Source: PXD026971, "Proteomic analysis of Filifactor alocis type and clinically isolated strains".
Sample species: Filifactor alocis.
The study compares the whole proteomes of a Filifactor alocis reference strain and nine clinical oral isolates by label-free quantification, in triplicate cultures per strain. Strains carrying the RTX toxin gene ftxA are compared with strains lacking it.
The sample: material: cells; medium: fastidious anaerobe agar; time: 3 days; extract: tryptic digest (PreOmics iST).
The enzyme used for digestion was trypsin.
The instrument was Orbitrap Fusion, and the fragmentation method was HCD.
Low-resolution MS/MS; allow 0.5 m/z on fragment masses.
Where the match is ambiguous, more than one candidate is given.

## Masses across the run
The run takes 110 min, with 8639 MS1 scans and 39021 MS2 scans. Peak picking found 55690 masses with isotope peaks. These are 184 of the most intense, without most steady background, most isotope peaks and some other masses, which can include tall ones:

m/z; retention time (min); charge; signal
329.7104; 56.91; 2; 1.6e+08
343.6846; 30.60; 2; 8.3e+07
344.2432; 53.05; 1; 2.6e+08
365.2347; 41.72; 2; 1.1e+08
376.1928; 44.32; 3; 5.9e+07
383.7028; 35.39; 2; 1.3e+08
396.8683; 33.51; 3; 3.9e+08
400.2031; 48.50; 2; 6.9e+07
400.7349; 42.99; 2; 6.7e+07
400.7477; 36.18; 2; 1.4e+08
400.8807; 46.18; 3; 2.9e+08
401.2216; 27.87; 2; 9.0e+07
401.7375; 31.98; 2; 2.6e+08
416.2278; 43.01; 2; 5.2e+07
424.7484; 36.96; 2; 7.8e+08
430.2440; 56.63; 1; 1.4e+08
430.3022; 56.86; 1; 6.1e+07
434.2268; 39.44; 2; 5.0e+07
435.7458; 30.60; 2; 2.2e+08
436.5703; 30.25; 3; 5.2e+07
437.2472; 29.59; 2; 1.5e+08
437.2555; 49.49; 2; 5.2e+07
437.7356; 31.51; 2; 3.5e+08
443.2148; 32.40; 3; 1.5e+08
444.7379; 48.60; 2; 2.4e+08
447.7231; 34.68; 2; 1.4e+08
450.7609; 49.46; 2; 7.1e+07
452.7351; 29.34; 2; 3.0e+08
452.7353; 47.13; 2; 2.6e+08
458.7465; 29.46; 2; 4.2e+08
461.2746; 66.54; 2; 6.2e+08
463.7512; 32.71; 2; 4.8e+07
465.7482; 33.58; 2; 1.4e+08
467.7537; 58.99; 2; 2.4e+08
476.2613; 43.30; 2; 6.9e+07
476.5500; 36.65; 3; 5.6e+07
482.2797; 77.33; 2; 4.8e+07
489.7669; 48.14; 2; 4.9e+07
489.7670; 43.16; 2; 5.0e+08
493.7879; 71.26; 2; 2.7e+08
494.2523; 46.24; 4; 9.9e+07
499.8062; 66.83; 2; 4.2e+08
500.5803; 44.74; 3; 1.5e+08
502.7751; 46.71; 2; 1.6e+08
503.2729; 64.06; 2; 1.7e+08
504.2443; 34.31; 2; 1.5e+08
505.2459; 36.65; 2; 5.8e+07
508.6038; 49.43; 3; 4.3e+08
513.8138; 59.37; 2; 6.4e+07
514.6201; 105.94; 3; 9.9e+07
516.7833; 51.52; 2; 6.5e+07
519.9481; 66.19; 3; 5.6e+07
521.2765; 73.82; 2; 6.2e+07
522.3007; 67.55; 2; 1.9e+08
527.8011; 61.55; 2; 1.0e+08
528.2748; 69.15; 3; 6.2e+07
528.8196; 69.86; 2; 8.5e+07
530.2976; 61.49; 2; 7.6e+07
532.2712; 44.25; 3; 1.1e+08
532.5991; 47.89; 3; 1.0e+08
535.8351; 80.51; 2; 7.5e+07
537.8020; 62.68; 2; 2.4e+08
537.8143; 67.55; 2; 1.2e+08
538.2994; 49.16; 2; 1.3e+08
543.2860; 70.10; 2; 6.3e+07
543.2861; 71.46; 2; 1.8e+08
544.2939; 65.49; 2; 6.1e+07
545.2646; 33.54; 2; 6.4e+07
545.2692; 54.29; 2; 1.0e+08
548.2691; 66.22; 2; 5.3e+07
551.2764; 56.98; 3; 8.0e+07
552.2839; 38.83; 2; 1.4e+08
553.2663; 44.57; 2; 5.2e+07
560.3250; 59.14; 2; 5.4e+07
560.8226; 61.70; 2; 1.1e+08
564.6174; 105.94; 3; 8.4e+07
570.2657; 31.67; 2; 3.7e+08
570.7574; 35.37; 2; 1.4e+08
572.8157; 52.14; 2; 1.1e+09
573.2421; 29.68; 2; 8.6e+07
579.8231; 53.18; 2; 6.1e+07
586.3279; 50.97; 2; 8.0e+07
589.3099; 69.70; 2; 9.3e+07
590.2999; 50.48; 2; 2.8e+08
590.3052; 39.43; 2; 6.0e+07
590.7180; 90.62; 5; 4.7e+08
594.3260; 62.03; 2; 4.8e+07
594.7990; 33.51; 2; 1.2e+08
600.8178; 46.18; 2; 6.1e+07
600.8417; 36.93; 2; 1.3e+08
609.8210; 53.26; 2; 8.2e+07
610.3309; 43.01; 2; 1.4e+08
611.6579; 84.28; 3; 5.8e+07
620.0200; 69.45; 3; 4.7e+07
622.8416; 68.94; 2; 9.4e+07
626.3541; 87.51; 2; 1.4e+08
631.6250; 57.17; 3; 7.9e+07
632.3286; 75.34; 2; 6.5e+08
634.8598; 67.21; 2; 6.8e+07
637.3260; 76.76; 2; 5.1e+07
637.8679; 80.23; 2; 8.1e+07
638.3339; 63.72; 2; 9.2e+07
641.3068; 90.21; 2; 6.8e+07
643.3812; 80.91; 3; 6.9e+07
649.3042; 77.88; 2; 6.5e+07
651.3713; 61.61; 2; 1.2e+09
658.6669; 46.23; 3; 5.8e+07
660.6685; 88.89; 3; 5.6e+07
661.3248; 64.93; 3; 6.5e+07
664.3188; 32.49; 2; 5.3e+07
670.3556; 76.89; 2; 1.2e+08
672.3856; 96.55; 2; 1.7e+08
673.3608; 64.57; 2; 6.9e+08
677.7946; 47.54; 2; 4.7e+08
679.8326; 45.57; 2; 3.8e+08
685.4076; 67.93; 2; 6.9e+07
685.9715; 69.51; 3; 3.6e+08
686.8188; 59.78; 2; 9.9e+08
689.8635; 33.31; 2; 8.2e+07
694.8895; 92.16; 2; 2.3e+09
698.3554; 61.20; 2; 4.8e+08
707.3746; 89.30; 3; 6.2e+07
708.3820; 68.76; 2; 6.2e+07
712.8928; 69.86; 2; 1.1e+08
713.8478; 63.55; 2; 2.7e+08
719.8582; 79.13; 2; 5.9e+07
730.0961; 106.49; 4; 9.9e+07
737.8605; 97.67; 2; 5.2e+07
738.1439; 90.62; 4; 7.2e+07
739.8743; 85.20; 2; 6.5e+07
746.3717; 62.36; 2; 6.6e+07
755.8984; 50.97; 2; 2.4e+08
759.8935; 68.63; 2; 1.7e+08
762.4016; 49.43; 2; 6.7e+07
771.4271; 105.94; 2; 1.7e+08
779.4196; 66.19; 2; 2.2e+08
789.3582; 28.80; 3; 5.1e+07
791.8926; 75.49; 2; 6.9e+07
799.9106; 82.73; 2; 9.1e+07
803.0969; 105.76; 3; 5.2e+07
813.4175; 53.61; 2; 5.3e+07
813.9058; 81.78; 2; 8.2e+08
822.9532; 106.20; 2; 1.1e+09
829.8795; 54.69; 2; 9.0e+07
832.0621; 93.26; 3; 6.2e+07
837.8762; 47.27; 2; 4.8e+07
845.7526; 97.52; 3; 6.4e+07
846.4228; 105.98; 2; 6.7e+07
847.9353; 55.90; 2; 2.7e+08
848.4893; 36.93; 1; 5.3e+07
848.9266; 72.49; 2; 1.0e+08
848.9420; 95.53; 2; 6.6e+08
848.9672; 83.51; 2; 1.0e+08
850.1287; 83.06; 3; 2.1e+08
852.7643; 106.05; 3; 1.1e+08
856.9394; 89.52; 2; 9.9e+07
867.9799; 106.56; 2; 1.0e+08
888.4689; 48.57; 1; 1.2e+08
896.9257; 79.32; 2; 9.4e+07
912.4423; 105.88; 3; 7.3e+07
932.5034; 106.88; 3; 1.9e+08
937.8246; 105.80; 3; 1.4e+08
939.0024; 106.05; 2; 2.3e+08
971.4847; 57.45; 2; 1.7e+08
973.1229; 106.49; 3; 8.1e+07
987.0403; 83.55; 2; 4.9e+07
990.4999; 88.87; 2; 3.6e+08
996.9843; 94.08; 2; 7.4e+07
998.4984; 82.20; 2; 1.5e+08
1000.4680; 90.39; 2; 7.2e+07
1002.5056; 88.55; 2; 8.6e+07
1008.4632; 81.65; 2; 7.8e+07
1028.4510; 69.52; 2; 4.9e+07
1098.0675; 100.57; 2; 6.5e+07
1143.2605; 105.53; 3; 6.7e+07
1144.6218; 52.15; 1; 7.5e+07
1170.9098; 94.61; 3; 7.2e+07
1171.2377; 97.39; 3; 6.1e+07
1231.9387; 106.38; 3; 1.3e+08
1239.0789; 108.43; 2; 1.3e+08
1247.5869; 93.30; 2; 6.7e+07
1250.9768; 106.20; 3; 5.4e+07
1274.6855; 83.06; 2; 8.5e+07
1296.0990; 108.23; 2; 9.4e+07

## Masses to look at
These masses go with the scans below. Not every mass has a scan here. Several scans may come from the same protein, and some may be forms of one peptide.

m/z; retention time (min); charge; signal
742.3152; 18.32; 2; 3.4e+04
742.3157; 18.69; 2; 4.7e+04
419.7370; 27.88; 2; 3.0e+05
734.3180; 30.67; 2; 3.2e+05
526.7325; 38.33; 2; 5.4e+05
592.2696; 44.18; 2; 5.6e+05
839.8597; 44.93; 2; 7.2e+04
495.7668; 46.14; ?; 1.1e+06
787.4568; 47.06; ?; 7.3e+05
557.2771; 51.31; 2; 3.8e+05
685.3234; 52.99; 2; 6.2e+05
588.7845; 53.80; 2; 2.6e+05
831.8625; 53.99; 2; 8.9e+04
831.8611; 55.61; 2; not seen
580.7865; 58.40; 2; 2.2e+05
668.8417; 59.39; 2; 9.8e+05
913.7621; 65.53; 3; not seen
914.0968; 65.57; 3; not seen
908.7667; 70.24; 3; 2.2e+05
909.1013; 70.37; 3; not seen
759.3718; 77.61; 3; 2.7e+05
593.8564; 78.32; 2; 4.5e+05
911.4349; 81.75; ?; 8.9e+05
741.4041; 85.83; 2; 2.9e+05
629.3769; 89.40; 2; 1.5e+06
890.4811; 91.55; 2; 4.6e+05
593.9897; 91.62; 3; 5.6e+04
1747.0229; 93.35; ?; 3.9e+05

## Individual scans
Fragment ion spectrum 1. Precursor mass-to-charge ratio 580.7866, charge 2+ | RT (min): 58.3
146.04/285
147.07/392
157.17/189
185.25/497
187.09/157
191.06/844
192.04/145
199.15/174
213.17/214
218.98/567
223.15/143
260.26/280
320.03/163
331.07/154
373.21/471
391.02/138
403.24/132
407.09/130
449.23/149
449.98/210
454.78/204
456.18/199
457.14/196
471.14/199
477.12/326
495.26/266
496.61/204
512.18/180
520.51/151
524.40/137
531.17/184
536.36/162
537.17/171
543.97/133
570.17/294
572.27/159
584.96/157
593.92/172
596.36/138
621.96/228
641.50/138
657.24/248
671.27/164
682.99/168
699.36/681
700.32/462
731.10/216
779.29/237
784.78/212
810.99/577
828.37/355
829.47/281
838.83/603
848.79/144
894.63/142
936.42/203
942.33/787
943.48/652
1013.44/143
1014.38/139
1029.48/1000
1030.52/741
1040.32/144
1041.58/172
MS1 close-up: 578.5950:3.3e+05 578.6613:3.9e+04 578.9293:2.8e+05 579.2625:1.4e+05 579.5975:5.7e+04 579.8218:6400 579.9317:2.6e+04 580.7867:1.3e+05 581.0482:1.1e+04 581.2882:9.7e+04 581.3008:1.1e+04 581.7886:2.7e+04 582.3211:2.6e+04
Annotated peaks: y1 +K = 147.07; y2 +L = 260.26; y3 +I = 373.21; y4 +Y = 536.36; y5 +Y = 699.36; y6 +E = 828.37; y7 +N = 942.33; y8 +S = 1029.48; b2 +MS = 218.98; a2 = 191.06; y8 isotope = 1030.52
Suggested sequence: MSNEYYILK
Chance of being right: 0.99

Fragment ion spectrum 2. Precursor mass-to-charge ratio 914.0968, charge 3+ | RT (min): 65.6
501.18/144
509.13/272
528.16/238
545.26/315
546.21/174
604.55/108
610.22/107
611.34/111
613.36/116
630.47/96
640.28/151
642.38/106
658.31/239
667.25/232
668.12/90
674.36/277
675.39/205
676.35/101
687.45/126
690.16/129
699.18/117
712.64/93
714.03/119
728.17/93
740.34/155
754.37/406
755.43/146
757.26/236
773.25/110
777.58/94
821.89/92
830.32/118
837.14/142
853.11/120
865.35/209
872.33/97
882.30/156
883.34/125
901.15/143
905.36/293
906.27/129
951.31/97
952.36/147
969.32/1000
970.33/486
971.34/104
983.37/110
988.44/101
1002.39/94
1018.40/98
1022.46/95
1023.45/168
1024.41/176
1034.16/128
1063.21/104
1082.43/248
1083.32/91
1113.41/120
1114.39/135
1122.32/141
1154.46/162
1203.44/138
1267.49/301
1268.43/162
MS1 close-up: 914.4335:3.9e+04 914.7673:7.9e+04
Annotated peaks: y4 = 509.13; y5 +T = 610.22; y6 +G = 667.25; y7 +S = 754.37; y8 +Q = 882.30; y9 +S = 969.32; y10 +I = 1082.43; y12 +NA = 1267.49; y22++ = 1154.46; b5 = 545.26; b6 +I = 658.31; b7 +V = 757.26; b13++ = 687.45; y9-H2O = 951.31; y9-NH3 = 952.36; b5-NH3 = 528.16; b6-H2O = 640.28; b7-NH3 = 740.34; b10-H2O = 1024.41; y6 isotope = 668.12; y7 isotope = 755.43; y9 isotope = 970.33; y10 isotope = 1083.32; y12 isotope = 1268.43
Suggested sequence: TTDNIIVNNGDDTVNAISQSGTSM[+15.9949]QK with an M+1 precursor
Chance of being right: 0.80
Alternative assignments: TTDNIIVNN[+0.9840]GDDTVNAISQSGTSM[+15.9949]QK (0.05); none of these (0.15)
Either deamidation, or the instrument picked a heavier isotope.

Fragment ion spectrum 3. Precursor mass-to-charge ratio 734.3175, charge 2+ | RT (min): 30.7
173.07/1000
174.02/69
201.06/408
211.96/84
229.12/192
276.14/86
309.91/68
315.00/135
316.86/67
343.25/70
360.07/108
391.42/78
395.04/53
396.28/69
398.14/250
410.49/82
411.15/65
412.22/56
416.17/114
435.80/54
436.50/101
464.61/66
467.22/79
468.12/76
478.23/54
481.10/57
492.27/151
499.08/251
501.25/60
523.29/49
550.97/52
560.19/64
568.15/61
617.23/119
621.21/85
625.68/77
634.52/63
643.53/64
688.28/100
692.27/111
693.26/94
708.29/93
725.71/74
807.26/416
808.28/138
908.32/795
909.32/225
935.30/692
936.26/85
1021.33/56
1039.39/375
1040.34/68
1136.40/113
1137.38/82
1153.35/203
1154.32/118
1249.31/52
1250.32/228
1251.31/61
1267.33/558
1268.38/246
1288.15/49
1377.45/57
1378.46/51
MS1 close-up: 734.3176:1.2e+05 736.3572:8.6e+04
Annotated peaks: y2 +EK = 276.14; y4 +SE = 492.27; y5 +E = 621.21; y6 +A = 692.27; y7 +D = 807.26; y8 +T = 908.32; y9 +M = 1039.39; y10 +N = 1153.35; y11 +N = 1267.33; b2 +TV = 201.06; b3 +N = 315.00; b5 +NM = 560.19; y9-H2O = 1021.33; y10-NH3 = 1136.40; y10-H2O++ = 568.15; b4-H2O = 411.15; a2 = 173.07; y7 isotope = 808.28; y8 isotope = 909.32; y9 isotope = 1040.34; y10-NH3 isotope = 1137.38; y10 isotope = 1154.32; y11 isotope = 1268.38
Suggested sequence: TVNNMTDAESEEK
Chance of being right: 0.99

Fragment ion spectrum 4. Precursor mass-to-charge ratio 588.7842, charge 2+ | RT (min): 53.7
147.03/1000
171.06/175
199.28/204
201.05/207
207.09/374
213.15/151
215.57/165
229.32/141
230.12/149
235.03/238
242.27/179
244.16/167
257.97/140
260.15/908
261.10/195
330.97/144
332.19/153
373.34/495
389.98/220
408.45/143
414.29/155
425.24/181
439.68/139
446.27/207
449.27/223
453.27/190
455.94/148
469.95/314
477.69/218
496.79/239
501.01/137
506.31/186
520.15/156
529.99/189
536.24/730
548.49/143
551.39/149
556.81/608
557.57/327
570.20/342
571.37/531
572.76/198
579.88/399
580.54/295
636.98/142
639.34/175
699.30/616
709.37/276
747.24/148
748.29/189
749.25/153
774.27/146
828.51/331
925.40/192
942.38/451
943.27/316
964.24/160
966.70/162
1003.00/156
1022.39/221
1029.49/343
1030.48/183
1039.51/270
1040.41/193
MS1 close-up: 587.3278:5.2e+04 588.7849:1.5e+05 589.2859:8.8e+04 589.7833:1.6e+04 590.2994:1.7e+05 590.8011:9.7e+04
Relative to scan 1, this peptide measures about 16.00 Da heavier. Recurring here: scan 1's y1, y2, y3, y4, y5, y6, y7 and y8. Shifted by that mass: scan 1's b2 to 235.03.
Annotated peaks: y1 +K = 147.03; y2 +L = 260.15; y3 +I = 373.34; y4 +Y = 536.24; y5 +Y = 699.30; y6 +E = 828.51; y7 +N = 942.38; y8 +S = 1029.49; b2 +M[+15.9949]S = 235.03; y7-NH3 = 925.40; b3-H2O = 330.97; a2 = 207.09; parent-H2O++ = 579.88; y7 isotope = 943.27
Suggested sequence: M[+15.9949]SNEYYILK
Chance of being right: 0.99

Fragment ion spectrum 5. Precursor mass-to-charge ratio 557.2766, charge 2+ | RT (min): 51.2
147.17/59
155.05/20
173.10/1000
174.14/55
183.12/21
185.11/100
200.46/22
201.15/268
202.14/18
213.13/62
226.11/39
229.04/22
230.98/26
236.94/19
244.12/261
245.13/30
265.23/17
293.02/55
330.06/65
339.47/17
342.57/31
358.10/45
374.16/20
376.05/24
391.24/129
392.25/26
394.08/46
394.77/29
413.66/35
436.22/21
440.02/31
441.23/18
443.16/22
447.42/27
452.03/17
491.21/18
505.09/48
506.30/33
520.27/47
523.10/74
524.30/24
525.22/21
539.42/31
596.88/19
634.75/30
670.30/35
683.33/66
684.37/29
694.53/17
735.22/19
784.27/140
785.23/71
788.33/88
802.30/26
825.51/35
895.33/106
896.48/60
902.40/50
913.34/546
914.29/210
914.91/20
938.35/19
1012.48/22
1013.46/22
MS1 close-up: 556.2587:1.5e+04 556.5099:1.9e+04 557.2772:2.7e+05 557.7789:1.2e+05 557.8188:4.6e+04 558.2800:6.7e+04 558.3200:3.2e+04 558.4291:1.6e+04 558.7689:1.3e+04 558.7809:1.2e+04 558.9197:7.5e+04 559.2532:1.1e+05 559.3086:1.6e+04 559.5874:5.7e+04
Annotated peaks: y1 +K = 147.17; y2 +P = 244.12; y3 +F = 391.24; y4 +E = 520.27; y5 +Y = 683.33; y6 +T = 784.27; y7 +E = 913.34; y8 +V = 1012.48; b2 +TV = 201.15; b3 +E = 330.06; y2-H2O = 226.11; y3-NH3 = 374.16; y7-H2O = 895.33; b2-H2O = 183.12; a2 = 173.10; y3 isotope = 392.25; y5 isotope = 684.37; y6 isotope = 785.23; y7 isotope = 914.29
Suggested sequence: TVETYEFPK
Chance of being right: 0.99

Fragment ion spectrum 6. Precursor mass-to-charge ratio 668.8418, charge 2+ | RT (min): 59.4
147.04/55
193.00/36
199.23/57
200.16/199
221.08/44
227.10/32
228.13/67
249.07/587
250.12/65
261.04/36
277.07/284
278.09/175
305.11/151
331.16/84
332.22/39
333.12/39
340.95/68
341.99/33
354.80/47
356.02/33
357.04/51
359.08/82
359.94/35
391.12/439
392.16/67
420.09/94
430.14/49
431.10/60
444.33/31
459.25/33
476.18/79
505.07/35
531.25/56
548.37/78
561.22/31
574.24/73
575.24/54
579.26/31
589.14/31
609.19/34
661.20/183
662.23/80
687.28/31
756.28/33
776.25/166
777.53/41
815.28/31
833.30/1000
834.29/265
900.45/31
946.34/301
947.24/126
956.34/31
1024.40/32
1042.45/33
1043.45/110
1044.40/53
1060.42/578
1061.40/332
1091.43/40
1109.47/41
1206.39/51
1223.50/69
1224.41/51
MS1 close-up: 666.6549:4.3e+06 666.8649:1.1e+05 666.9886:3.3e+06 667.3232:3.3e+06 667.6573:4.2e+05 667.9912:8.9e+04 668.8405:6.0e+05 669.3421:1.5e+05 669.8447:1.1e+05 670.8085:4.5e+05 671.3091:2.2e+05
Annotated peaks: y1 +K = 147.04; y3 +GT = 305.11; y4 +D = 420.09; y6 +IQ = 661.20; y6++ = 331.16; y7 +D = 776.25; y8 +G = 833.30; y9 +I = 946.34; y10 +N = 1060.42; y11 +Y = 1223.50; b2 +IY = 277.07; b3 +N = 391.12; b5 +IG = 561.22; y8-H2O = 815.28; y10-H2O = 1042.45; y10-NH3 = 1043.45; y11-NH3 = 1206.39; b8-NH3 = 900.45; a2 = 249.07; a4 = 476.18; b3 isotope = 392.16; y6 isotope = 662.23; y8 isotope = 834.29; y9 isotope = 947.24; y10-NH3 isotope = 1044.40; y10 isotope = 1061.40; y11 isotope = 1224.41
Suggested sequence: IYNIGDIQDGTK
Chance of being right: 0.99

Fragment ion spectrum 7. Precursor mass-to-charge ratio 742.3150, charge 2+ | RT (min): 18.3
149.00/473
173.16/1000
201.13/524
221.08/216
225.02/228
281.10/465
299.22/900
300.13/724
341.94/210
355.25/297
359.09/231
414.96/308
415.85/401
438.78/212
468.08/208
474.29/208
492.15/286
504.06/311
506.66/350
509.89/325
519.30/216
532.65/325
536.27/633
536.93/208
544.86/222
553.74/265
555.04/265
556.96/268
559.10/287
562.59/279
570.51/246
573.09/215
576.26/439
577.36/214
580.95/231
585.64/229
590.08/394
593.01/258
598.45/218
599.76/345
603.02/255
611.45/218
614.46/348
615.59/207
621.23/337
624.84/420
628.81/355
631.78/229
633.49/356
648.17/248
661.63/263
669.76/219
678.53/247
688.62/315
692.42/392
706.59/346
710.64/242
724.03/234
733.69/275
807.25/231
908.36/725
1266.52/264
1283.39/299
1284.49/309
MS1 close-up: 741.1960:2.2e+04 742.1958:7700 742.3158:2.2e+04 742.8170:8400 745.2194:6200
Relative to scan 3, the neutral mass is about 16.00 Da heavier. Shared peaks include scan 3's b2, y4, y5, y6, y7 and y8. Shifted by that mass: scan 3's b5 to 576.26, y11 to 1283.39.
Annotated peaks: y4 = 492.15; y5 +E = 621.23; y6 +A = 692.42; y7 +D = 807.25; y8 +T = 908.36; y11 +NNM[+15.9949] = 1283.39; b2 +TV = 201.13; b5 +NNM[+15.9949] = 576.26; y4-H2O = 474.29; y11-NH3 = 1266.52; b5-NH3 = 559.10; a2 = 173.16; b5 isotope = 577.36
Suggested sequence: TVNNM[+15.9949]TDAESEEK
Chance of being right: 0.99

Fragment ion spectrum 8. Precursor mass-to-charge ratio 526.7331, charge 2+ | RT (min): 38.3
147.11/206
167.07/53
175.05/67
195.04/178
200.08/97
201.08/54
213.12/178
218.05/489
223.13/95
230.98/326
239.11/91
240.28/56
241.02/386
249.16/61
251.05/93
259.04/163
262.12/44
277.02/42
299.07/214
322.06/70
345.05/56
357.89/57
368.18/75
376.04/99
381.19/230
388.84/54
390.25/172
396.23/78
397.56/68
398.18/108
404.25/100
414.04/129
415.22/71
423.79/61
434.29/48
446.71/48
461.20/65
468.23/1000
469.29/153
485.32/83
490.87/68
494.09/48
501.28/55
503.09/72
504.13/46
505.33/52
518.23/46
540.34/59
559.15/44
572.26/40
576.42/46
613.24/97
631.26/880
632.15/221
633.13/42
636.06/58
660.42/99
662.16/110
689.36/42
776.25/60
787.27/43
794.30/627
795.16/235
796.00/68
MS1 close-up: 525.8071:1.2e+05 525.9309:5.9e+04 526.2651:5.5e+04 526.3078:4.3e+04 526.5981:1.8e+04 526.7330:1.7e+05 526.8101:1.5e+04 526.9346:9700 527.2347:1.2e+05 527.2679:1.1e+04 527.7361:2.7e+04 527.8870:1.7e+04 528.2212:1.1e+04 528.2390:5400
Annotated peaks: y1 +K = 147.11; y2 +A = 218.05; y3 +Y = 381.19; y4 +S = 468.23; y5 +Y = 631.26; y6 +Y = 794.30; y6++ = 398.18; b2 +EE = 259.04; y2-H2O = 200.08; y5-H2O = 613.24; y6-H2O = 776.25; b2-H2O = 241.02; b3-H2O = 404.25; a2 = 230.98; y4 isotope = 469.29; y5 isotope = 632.15; y6 isotope = 795.16
Suggested sequence: EEYYSYAK
Chance of being right: 0.99

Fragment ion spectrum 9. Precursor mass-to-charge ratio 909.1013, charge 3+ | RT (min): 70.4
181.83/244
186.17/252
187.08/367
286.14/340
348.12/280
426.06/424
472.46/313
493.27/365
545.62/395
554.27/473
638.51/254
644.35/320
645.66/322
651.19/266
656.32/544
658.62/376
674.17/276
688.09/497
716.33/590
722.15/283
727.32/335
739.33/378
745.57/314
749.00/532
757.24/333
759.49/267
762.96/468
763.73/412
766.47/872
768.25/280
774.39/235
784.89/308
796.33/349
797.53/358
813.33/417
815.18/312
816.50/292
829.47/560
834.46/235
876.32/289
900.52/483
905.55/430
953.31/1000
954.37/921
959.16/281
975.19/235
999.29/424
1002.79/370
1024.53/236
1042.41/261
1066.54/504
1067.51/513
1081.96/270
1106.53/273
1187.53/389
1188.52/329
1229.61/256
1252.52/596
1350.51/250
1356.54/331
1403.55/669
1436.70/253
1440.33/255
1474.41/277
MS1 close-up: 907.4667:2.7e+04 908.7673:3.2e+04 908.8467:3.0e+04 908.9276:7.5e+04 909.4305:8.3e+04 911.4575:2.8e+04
Annotated peaks: y4 = 493.27; y6 +GT = 651.19; y9 +SQS = 953.31; y10 +I = 1066.54; b6 = 658.62; b10 = 1042.41; b16++ = 829.47; y19-H2O++ = 975.19; b10-H2O or y20-H2O++ = 1024.53
Suggested sequence: TTDNIIVNNGDDTVNAISQSGTSMQK with an M+2 precursor
Chance of being right: 0.85
Alternative assignments: none of these (0.15)

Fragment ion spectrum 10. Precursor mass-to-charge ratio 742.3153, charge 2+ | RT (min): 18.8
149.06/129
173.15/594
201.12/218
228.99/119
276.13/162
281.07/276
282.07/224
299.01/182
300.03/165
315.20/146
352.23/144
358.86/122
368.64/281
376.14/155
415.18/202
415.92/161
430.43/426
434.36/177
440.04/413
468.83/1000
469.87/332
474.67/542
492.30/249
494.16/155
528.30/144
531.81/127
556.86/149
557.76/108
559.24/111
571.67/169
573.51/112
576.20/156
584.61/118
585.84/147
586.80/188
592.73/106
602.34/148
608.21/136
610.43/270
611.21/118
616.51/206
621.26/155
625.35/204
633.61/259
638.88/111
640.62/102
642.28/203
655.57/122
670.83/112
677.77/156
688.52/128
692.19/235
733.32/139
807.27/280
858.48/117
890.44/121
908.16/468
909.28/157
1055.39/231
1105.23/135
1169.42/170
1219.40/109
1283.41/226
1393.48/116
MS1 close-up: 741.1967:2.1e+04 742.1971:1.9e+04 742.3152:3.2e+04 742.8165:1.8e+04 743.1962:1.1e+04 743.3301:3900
The same precursor as scan 7 and at about the same time. Recurring here: that scan's b2, b5, y4, y5, y6, y7, y8 and y11.
Annotated peaks: y2 +EK = 276.13; y4 +SE = 492.30; y5 +E = 621.26; y6 +A = 692.19; y7 +D = 807.27; y8 +T = 908.16; y9 +M[+15.9949] = 1055.39; y9++ = 528.30; y10 +N = 1169.42; y11 +N = 1283.41; y11++ = 642.28; b2 +TV = 201.12; b3 +N = 315.20; b5 +NM[+15.9949] = 576.20; b5-NH3 = 559.24; a2 = 173.15; parent-H2O++ = 733.32; y8 isotope = 909.28
Suggested sequence: TVNNM[+15.9949]TDAESEEK
Chance of being right: 0.99

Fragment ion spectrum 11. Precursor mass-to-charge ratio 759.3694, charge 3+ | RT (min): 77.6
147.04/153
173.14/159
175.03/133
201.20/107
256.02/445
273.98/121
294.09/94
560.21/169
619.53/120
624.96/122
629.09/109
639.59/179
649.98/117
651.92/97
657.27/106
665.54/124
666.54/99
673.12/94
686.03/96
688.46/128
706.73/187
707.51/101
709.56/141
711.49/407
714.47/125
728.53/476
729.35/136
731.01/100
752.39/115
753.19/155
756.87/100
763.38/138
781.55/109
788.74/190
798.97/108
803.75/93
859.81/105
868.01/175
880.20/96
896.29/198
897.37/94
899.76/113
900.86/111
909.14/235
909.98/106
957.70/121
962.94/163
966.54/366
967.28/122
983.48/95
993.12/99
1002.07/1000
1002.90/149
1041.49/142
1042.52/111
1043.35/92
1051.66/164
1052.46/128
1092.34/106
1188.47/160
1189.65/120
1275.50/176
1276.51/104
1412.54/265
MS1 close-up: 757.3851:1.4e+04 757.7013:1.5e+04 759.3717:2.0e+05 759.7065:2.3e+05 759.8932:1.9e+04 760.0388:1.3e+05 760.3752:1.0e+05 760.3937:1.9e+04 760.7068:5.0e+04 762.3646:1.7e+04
Annotated peaks: y1 +K = 147.04; y2 +F = 294.09; y9 = 1041.49; y10 +F = 1188.47; y11 +S = 1275.50; y12 +H = 1412.54; y12++ = 706.73; y13++ +I = 763.38; y14++ +A = 798.97; y15++ +Y = 880.20; y16++ +G = 909.14; y17++ +D = 966.54; y18++ +A = 1002.07; y19++ +V = 1051.66; b2 +SS = 175.03; b3 +V = 273.98; b3-H2O = 256.02; b15-H2O++ = 752.39; y9 isotope = 1042.52; y10 isotope = 1189.65; y11 isotope = 1276.51
Suggested sequence: SSVADGYAIHSFTGQGYQLFK
Chance of being right: 0.99

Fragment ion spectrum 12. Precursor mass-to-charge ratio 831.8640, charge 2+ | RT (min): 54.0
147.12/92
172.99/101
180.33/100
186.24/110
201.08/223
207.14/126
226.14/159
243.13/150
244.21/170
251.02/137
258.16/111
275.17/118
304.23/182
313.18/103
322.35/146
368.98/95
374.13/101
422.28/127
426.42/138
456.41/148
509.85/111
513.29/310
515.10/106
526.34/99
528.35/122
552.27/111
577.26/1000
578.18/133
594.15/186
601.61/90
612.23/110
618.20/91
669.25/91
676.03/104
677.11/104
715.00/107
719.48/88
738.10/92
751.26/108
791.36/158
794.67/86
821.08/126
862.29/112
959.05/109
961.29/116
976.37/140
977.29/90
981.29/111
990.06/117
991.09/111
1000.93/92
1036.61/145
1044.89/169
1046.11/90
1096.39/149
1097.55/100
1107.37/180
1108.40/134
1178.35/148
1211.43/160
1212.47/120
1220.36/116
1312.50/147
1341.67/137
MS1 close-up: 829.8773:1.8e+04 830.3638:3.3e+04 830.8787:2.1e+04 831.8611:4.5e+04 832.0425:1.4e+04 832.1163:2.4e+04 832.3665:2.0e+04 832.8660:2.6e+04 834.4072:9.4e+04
Annotated peaks: y1 +K = 147.12; y5 = 577.26; y7 +DV = 791.36; y8 +A = 862.29; y9 +N = 976.37; y10 +M = 1107.37; y11 +A = 1178.35; y12 +Y = 1341.67; y13++ +S = 715.00; b3 +AYS = 322.35; b12 = 1312.50; b3-H2O = 304.23; b6-H2O = 669.25; a2 = 207.14; a5 = 528.35; y5 isotope = 578.18; y9 isotope = 977.29; y10 isotope = 1108.40
Suggested sequence: AYSYAMNADVPEM[+15.9949]GK
Chance of being right: 0.99

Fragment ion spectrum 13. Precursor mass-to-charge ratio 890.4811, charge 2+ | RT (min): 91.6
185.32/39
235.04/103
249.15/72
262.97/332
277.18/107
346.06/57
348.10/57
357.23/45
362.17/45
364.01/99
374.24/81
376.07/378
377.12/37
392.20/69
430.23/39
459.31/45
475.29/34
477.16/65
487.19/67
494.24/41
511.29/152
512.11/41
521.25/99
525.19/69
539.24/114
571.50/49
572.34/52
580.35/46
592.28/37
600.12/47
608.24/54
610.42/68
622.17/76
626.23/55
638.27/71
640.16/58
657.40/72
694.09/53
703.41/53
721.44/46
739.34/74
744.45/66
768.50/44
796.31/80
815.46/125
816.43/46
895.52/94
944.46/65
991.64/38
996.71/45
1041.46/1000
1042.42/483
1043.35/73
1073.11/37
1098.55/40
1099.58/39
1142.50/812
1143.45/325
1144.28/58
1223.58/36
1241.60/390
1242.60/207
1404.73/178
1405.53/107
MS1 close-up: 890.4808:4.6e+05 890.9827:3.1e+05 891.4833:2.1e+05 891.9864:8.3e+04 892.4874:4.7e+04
Annotated peaks: y3 +QVK = 374.24; y4 +L = 487.19; y6 +GL = 657.40; y7 +S = 744.45; y8 +A = 815.46; y9 +E = 944.46; y10 +P = 1041.46; y11 +T = 1142.50; y12 +V = 1241.60; y13 +Y = 1404.73; b2 +FD = 262.97; b3 +I = 376.07; b4 +Y = 539.24; b5 +V = 638.27; b6 +T = 739.34; y3-NH3 = 357.23; y12-H2O = 1223.58; b4-H2O = 521.25; b6-H2O = 721.44; a2 = 235.04; a3 = 348.10; a4 = 511.29; a5 = 610.42; b3 isotope = 377.12; y8 isotope = 816.43; y10 isotope = 1042.42; y11 isotope = 1143.45; y12 isotope = 1242.60; y13 isotope = 1405.53
Suggested sequence: FDIYVTPEASGLLQVK
Chance of being right: 0.99

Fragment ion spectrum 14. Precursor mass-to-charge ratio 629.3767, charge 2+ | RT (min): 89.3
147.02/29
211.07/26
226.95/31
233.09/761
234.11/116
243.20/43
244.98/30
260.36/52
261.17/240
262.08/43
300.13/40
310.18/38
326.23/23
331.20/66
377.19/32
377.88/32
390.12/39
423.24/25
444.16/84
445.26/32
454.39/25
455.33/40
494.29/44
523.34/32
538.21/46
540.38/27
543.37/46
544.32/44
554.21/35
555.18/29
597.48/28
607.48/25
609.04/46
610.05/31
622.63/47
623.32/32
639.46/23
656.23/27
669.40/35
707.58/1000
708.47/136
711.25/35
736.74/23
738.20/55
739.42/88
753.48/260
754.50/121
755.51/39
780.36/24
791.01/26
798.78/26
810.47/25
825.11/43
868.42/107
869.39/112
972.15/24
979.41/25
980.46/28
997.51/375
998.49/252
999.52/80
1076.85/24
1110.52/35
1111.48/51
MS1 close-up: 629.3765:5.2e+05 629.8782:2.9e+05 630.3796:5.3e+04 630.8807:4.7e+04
Annotated peaks: y1 +K = 147.02; y3 +AL = 331.20; y4 +I = 444.16; y5 +V = 543.37; y7 +PI = 753.48; y7++ = 377.19; y8 +D = 868.42; y9 +E = 997.51; b2 +FL = 261.17; b3 +E = 390.12; y6-NH3 = 639.46; a2 = 233.09; y4 isotope = 445.26; y7 isotope = 754.50
Suggested sequence: FLEDPIVIALK
Chance of being right: 0.99

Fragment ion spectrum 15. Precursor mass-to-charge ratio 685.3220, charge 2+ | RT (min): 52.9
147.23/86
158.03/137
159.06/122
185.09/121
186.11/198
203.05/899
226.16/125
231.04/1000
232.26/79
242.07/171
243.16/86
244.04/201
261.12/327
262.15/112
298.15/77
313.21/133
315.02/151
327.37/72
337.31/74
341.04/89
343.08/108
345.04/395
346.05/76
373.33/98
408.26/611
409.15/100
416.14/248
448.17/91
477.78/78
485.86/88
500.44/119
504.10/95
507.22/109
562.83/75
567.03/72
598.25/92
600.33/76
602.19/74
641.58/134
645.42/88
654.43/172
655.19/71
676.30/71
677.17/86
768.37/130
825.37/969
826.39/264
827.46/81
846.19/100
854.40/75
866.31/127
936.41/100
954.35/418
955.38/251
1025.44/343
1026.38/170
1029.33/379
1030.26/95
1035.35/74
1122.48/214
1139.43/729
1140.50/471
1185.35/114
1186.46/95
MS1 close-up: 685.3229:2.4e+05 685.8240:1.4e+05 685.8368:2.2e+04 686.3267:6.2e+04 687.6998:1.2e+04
Annotated peaks: y2 +NK = 261.12; y3 +F = 408.26; y4 +V = 507.22; y5 +F = 654.43; y6 +N = 768.37; y7 +G = 825.37; y8 +E = 954.35; y8++ = 477.78; y9 +A = 1025.44; y10 +N = 1139.43; b2 +TE = 231.04; b3 +N = 345.04; b4 +A = 416.14; b6 +EG = 602.19; y2-NH3 = 244.04; y8-H2O = 936.41; y10-NH3 = 1122.48; b8-NH3 = 846.19; a2 = 203.05; parent-H2O++ = 676.30; y3 isotope = 409.15; y7 isotope = 826.39; y8 isotope = 955.38; y9 isotope = 1026.38; y10 isotope = 1140.50
Suggested sequence: TENAEGNFVFNK
Chance of being right: 0.99

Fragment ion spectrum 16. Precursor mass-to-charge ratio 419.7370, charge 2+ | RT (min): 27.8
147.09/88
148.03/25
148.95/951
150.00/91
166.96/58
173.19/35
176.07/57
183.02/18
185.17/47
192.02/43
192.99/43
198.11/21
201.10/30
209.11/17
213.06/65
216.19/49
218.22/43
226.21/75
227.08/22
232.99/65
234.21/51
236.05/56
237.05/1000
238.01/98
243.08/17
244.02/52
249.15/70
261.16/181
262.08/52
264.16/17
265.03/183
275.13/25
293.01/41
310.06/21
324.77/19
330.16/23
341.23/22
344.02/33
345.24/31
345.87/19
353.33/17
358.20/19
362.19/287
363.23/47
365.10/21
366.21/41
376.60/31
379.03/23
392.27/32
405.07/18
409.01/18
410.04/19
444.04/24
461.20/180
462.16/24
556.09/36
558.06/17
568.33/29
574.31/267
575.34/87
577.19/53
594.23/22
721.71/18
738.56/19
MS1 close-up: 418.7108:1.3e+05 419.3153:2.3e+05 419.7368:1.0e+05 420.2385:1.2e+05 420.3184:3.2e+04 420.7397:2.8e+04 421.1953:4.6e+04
Annotated peaks: y1 +K = 147.09; y2 +N = 261.16; y3 +T = 362.19; y4 +V = 461.20; y5 +I = 574.31; b2 +TY = 265.03; a2 = 237.05; y3 isotope = 363.23; y4 isotope = 462.16; y5 isotope = 575.34
Suggested sequence: TYIVTNK
Chance of being right: 0.90

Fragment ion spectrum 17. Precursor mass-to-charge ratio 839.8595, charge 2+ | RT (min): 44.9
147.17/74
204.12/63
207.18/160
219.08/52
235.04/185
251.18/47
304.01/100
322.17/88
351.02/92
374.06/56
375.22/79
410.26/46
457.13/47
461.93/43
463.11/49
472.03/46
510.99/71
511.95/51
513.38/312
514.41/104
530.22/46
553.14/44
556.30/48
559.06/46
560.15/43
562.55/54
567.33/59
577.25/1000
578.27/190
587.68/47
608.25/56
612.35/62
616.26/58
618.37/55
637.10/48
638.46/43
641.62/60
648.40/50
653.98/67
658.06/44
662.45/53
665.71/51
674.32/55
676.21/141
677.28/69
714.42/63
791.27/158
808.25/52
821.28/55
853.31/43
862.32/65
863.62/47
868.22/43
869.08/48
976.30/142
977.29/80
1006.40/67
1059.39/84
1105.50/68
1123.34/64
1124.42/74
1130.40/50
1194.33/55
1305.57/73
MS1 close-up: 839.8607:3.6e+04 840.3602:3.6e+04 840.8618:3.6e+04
Relative to scan 12, the neutral mass is about 15.99 Da heavier. Shared peaks include scan 12's b3, y1, y5, y7, y8 and y9. Shifted by that mass: scan 12's y10 to 1123.34, y11 to 1194.33.
Annotated peaks: y1 +K = 147.17; y2 +G = 204.12; y3 +M[+15.9949] = 351.02; y5 +PE = 577.25; y6 +V = 676.21; y7 +D = 791.27; y8 +A = 862.32; y9 +N = 976.30; y10 +M[+15.9949] = 1123.34; y11 +A = 1194.33; b2 +AY = 235.04; b3 +S = 322.17; b5 +YA = 556.30; y4-NH3 = 463.11; y10-H2O = 1105.50; b3-H2O = 304.01; a2 = 207.18; a4 = 457.13; y5 isotope = 578.27; y6 isotope = 677.28; y9 isotope = 977.29
Suggested sequence: AYSYAM[+15.9949]NADVPEM[+15.9949]GK
Chance of being right: 0.99

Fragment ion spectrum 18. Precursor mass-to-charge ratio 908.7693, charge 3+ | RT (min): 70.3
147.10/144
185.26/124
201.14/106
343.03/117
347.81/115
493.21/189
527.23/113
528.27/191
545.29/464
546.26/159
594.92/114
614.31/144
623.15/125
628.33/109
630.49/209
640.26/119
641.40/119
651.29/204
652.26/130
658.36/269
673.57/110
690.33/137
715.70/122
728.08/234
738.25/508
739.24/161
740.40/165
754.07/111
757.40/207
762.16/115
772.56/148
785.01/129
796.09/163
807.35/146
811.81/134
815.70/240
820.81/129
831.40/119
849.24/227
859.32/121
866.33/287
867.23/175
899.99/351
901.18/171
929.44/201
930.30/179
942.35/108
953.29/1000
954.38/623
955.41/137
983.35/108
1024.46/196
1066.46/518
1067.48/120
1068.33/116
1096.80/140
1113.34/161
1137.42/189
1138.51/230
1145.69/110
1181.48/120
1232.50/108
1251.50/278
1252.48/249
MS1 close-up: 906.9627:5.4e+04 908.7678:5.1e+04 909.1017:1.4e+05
Annotated peaks: y1 +K = 147.10; y4 +SMQ = 493.21; y6 +GT = 651.29; y7 +S = 738.25; y8 +Q = 866.33; y9 +S = 953.29; y10 +I = 1066.46; y11 +A = 1137.42; y12 +N = 1251.50; b5 = 545.29; b6 +I = 658.36; b7 +V = 757.40; b18++ = 929.44; b5-H2O = 527.23; b6-H2O = 640.26; b15-H2O++ = 785.01; b10-H2O or y20-H2O++ = 1024.46; b5 isotope = 546.26; y7 isotope = 739.24; y8 isotope = 867.23; y9 isotope = 954.38; y10 isotope = 1067.48; y12 isotope = 1252.48
Suggested sequence: TTDNIIVNNGDDTVNAISQSGTSMQK with an M+1 precursor
Chance of being right: 0.85
Alternative assignments: none of these (0.15)

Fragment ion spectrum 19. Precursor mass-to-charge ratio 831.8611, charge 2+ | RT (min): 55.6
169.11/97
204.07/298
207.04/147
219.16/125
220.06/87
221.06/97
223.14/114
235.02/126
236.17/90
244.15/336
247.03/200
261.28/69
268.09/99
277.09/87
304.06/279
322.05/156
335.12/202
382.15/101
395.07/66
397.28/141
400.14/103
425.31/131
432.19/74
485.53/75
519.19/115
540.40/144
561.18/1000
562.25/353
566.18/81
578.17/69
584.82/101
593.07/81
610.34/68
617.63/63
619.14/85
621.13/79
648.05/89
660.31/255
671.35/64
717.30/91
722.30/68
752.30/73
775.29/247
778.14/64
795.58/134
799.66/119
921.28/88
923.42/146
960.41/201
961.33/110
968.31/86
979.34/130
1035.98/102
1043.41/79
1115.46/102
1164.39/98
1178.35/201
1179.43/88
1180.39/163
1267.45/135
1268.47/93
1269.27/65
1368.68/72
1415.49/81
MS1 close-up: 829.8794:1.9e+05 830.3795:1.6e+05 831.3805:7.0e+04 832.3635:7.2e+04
Compared with scan 17, this peptide measures about 16.00 Da lighter. Recurring here: scan 17's b2, b3 and y2. Moved by the same mass: that scan's y3 to 335.12, y5 to 561.18, y6 to 660.31, y7 to 775.29, y9 to 960.41.
Annotated peaks: y2 +GK = 204.07; y3 +M = 335.12; y5 +PE = 561.18; y6 +V = 660.31; y7 +D = 775.29; y9 +NA = 960.41; y11 +AM[+15.9949] = 1178.35; y12++ +Y = 671.35; b2 +AY = 235.02; b3 +S = 322.05; b3-H2O = 304.06; a2 = 207.04; y5 isotope = 562.25; y9 isotope = 961.33; y11 isotope = 1179.43
Suggested sequence: AYSYAM[+15.9949]NADVPEMGK
Chance of being right: 0.99

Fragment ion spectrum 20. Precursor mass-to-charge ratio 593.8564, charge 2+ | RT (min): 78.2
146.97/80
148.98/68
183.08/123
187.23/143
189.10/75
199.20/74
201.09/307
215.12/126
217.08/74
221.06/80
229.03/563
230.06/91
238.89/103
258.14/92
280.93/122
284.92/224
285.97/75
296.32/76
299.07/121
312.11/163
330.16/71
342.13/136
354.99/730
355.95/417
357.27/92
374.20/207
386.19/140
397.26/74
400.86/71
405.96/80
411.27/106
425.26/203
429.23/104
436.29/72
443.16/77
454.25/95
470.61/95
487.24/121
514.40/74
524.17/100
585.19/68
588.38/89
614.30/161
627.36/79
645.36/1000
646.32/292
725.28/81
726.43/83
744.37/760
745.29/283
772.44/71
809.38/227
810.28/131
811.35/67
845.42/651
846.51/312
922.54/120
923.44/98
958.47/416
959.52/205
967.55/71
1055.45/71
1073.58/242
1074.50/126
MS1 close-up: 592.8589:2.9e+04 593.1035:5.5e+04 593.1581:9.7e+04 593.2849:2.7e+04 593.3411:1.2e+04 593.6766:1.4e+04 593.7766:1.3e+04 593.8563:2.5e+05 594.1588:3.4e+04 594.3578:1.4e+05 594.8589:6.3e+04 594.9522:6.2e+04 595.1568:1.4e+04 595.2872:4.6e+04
Annotated peaks: y1 +K = 146.97; y3 +NL = 374.20; y4 +L = 487.24; y5 +T = 588.38; y6 +G = 645.36; y7 +V = 744.37; y8 +T = 845.42; y9 +L = 958.47; y10 +D = 1073.58; b2 +ID = 229.03; b3 +L = 342.13; b4 +T = 443.16; y6-H2O = 627.36; y10-H2O = 1055.45; b4-H2O = 425.26; b5-H2O = 524.17; a2 = 201.09; y6 isotope = 646.32; y7 isotope = 745.29; y8 isotope = 846.51; y9 isotope = 959.52; y10 isotope = 1074.50
Suggested sequence: IDLTVGTLNLK
Chance of being right: 0.99

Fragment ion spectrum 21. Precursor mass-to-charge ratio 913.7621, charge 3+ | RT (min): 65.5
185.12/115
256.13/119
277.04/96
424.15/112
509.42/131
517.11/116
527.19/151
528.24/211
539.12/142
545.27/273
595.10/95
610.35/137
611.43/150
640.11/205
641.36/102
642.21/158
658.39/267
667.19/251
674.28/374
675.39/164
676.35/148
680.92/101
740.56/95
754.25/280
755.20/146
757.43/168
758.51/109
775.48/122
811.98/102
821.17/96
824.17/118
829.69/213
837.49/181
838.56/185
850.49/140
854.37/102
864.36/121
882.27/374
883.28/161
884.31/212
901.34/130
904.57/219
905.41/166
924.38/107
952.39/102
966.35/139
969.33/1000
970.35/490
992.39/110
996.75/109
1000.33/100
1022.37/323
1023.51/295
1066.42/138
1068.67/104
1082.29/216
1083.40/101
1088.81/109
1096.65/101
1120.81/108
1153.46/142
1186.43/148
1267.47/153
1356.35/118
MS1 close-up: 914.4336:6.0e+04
Annotated peaks: y6 = 667.19; y7 +S = 754.25; y8 +Q = 882.27; y9 +S = 969.33; y10 +I = 1082.29; y11 +A = 1153.46; y12 +N = 1267.47; y19++ = 992.39; b5 = 545.27; b6 +I = 658.39; b7 +V = 757.43; b5-H2O = 527.19; b8-NH3 = 854.37; y7 isotope = 755.20; y8 isotope = 883.28; y9 isotope = 970.35; y10 isotope = 1083.40
Suggested sequence: TTDNIIVNNGDDTVNAISQSGTSM[+15.9949]QK
Chance of being right: 0.90

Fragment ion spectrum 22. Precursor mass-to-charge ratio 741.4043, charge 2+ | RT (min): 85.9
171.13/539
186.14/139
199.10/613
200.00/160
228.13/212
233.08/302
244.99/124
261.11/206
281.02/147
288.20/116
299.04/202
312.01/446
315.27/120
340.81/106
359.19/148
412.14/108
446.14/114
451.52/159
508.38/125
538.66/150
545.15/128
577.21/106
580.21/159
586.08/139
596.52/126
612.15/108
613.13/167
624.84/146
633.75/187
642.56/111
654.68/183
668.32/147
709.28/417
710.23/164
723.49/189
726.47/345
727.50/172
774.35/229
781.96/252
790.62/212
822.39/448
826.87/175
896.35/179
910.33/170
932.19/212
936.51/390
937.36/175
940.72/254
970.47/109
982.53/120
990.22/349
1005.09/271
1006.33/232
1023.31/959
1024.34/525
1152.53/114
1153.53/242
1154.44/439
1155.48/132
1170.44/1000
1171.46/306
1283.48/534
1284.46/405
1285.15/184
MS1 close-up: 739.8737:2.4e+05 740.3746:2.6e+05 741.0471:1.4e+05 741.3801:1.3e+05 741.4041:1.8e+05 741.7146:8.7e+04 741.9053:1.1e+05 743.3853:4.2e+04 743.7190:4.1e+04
Annotated peaks: y2 +LR = 288.20; y4 +YE = 580.21; y5 +E = 709.28; y6 +I = 822.39; y7 +N = 936.51; y8 +S = 1023.31; y9 +F = 1170.44; y10 +L = 1283.48; b2 +VV = 199.10; b3 +L = 312.01; y9-H2O = 1152.53; y9-NH3 = 1153.53; a2 = 171.13; y5 isotope = 710.23; y7 isotope = 937.36; y8 isotope = 1024.34; y9 isotope = 1171.46; y10 isotope = 1284.46
Suggested sequence: VVLFSNIEYELR
Chance of being right: 0.99

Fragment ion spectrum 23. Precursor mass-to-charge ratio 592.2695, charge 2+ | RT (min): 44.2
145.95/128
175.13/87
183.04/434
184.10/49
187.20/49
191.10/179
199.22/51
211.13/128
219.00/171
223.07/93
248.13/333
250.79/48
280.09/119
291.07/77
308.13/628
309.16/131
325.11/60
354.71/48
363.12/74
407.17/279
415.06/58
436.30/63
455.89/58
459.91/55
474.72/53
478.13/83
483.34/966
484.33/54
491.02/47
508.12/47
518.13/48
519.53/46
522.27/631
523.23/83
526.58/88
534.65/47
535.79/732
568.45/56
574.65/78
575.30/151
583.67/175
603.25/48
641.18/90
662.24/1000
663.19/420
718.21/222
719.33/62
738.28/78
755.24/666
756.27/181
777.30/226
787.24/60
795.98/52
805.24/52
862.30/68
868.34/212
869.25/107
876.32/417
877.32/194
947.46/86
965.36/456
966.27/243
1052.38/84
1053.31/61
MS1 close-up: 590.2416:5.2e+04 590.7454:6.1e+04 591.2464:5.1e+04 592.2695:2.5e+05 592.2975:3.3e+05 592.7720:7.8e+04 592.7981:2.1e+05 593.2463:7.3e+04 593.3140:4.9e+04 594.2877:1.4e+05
Annotated peaks: y2 +TK = 248.13; y3 +D = 363.12; y4 +D = 478.13; y5 +Y = 641.18; y6 +N = 755.24; y7 +I = 868.34; y8 +P = 965.36; y8++ = 483.34; y9 +S = 1052.38; b2 +MS = 219.00; y6-NH3 = 738.28; y8-H2O = 947.46; a2 = 191.10; y6 isotope = 756.27; y7 isotope = 869.25; y8 isotope = 966.27; y9 isotope = 1053.31
Suggested sequence: MSPINYDDTK
Chance of being right: 0.99

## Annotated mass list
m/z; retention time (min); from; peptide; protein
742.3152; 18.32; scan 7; TVNNM[+15.9949]TDAESEEK; LPXTG-motif cell wall anchor domain protein (D6GTI6)
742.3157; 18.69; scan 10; TVNNM[+15.9949]TDAESEEK; LPXTG-motif cell wall anchor domain protein (D6GTI6)
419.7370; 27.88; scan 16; TYIVTNK; LPXTG-motif cell wall anchor domain protein (D6GTI6)
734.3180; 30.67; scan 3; TVNNMTDAESEEK; LPXTG-motif cell wall anchor domain protein (D6GTI6)
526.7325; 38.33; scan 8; EEYYSYAK; LPXTG-motif cell wall anchor domain protein (D6GTI6)
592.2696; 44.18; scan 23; MSPINYDDTK; LPXTG-motif cell wall anchor domain protein (D6GTI6)
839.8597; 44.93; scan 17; AYSYAM[+15.9949]NADVPEM[+15.9949]GK; LPXTG-motif cell wall anchor domain protein (D6GTI6)
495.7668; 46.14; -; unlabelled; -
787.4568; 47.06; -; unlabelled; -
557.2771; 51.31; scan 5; TVETYEFPK; LPXTG-motif cell wall anchor domain protein (D6GTI6)
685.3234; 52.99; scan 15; TENAEGNFVFNK; LPXTG-motif cell wall anchor domain protein (D6GTI6)
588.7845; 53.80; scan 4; M[+15.9949]SNEYYILK; LPXTG-motif cell wall anchor domain protein (D6GTI6)
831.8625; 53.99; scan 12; AYSYAMNADVPEM[+15.9949]GK; LPXTG-motif cell wall anchor domain protein (D6GTI6)
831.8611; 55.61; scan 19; AYSYAM[+15.9949]NADVPEMGK; LPXTG-motif cell wall anchor domain protein (D6GTI6)
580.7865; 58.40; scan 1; MSNEYYILK; LPXTG-motif cell wall anchor domain protein (D6GTI6)
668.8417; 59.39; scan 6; IYNIGDIQDGTK; LPXTG-motif cell wall anchor domain protein (D6GTI6)
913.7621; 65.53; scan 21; TTDNIIVNNGDDTVNAISQSGTSM[+15.9949]QK; LPXTG-motif cell wall anchor domain protein (D6GTI6)
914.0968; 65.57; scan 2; TTDNIIVNNGDDTVNAISQSGTSM[+15.9949]QK with an M+1 precursor (uncertain); LPXTG-motif cell wall anchor domain protein (D6GTI6)
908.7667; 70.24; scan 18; TTDNIIVNNGDDTVNAISQSGTSMQK with an M+1 precursor; LPXTG-motif cell wall anchor domain protein (D6GTI6)
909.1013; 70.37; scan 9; TTDNIIVNNGDDTVNAISQSGTSMQK with an M+2 precursor; LPXTG-motif cell wall anchor domain protein (D6GTI6)
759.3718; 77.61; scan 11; SSVADGYAIHSFTGQGYQLFK; LPXTG-motif cell wall anchor domain protein (D6GTI6)
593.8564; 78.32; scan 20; IDLTVGTLNLK; LPXTG-motif cell wall anchor domain protein (D6GTI6)
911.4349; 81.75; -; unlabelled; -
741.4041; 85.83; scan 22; VVLFSNIEYELR; LPXTG-motif cell wall anchor domain protein (D6GTI6)
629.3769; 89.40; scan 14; FLEDPIVIALK; LPXTG-motif cell wall anchor domain protein (D6GTI6)
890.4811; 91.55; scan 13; FDIYVTPEASGLLQVK; LPXTG-motif cell wall anchor domain protein (D6GTI6)
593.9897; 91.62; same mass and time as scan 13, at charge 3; FDIYVTPEASGLLQVK; LPXTG-motif cell wall anchor domain protein (D6GTI6)
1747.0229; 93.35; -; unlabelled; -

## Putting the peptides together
- Scans 1, 2, 3, 4, 5, 6, 7, 8, 9, 10, 11, 12, 13, 14, 15, 16, 17, 18, 19, 20, 21, 22 and 23: 15 peptides of LPXTG-motif cell wall anchor domain protein (HMPREF0389_01424, D6GTI6). These scans cover residues 303-312, 381-392, 505-525, 550-558, 576-584, 686-701, 802-812, 843-867, 903-914, 987-1019, 1026-1040, 1130-1140 and 1177-1184 of its 1870 residues.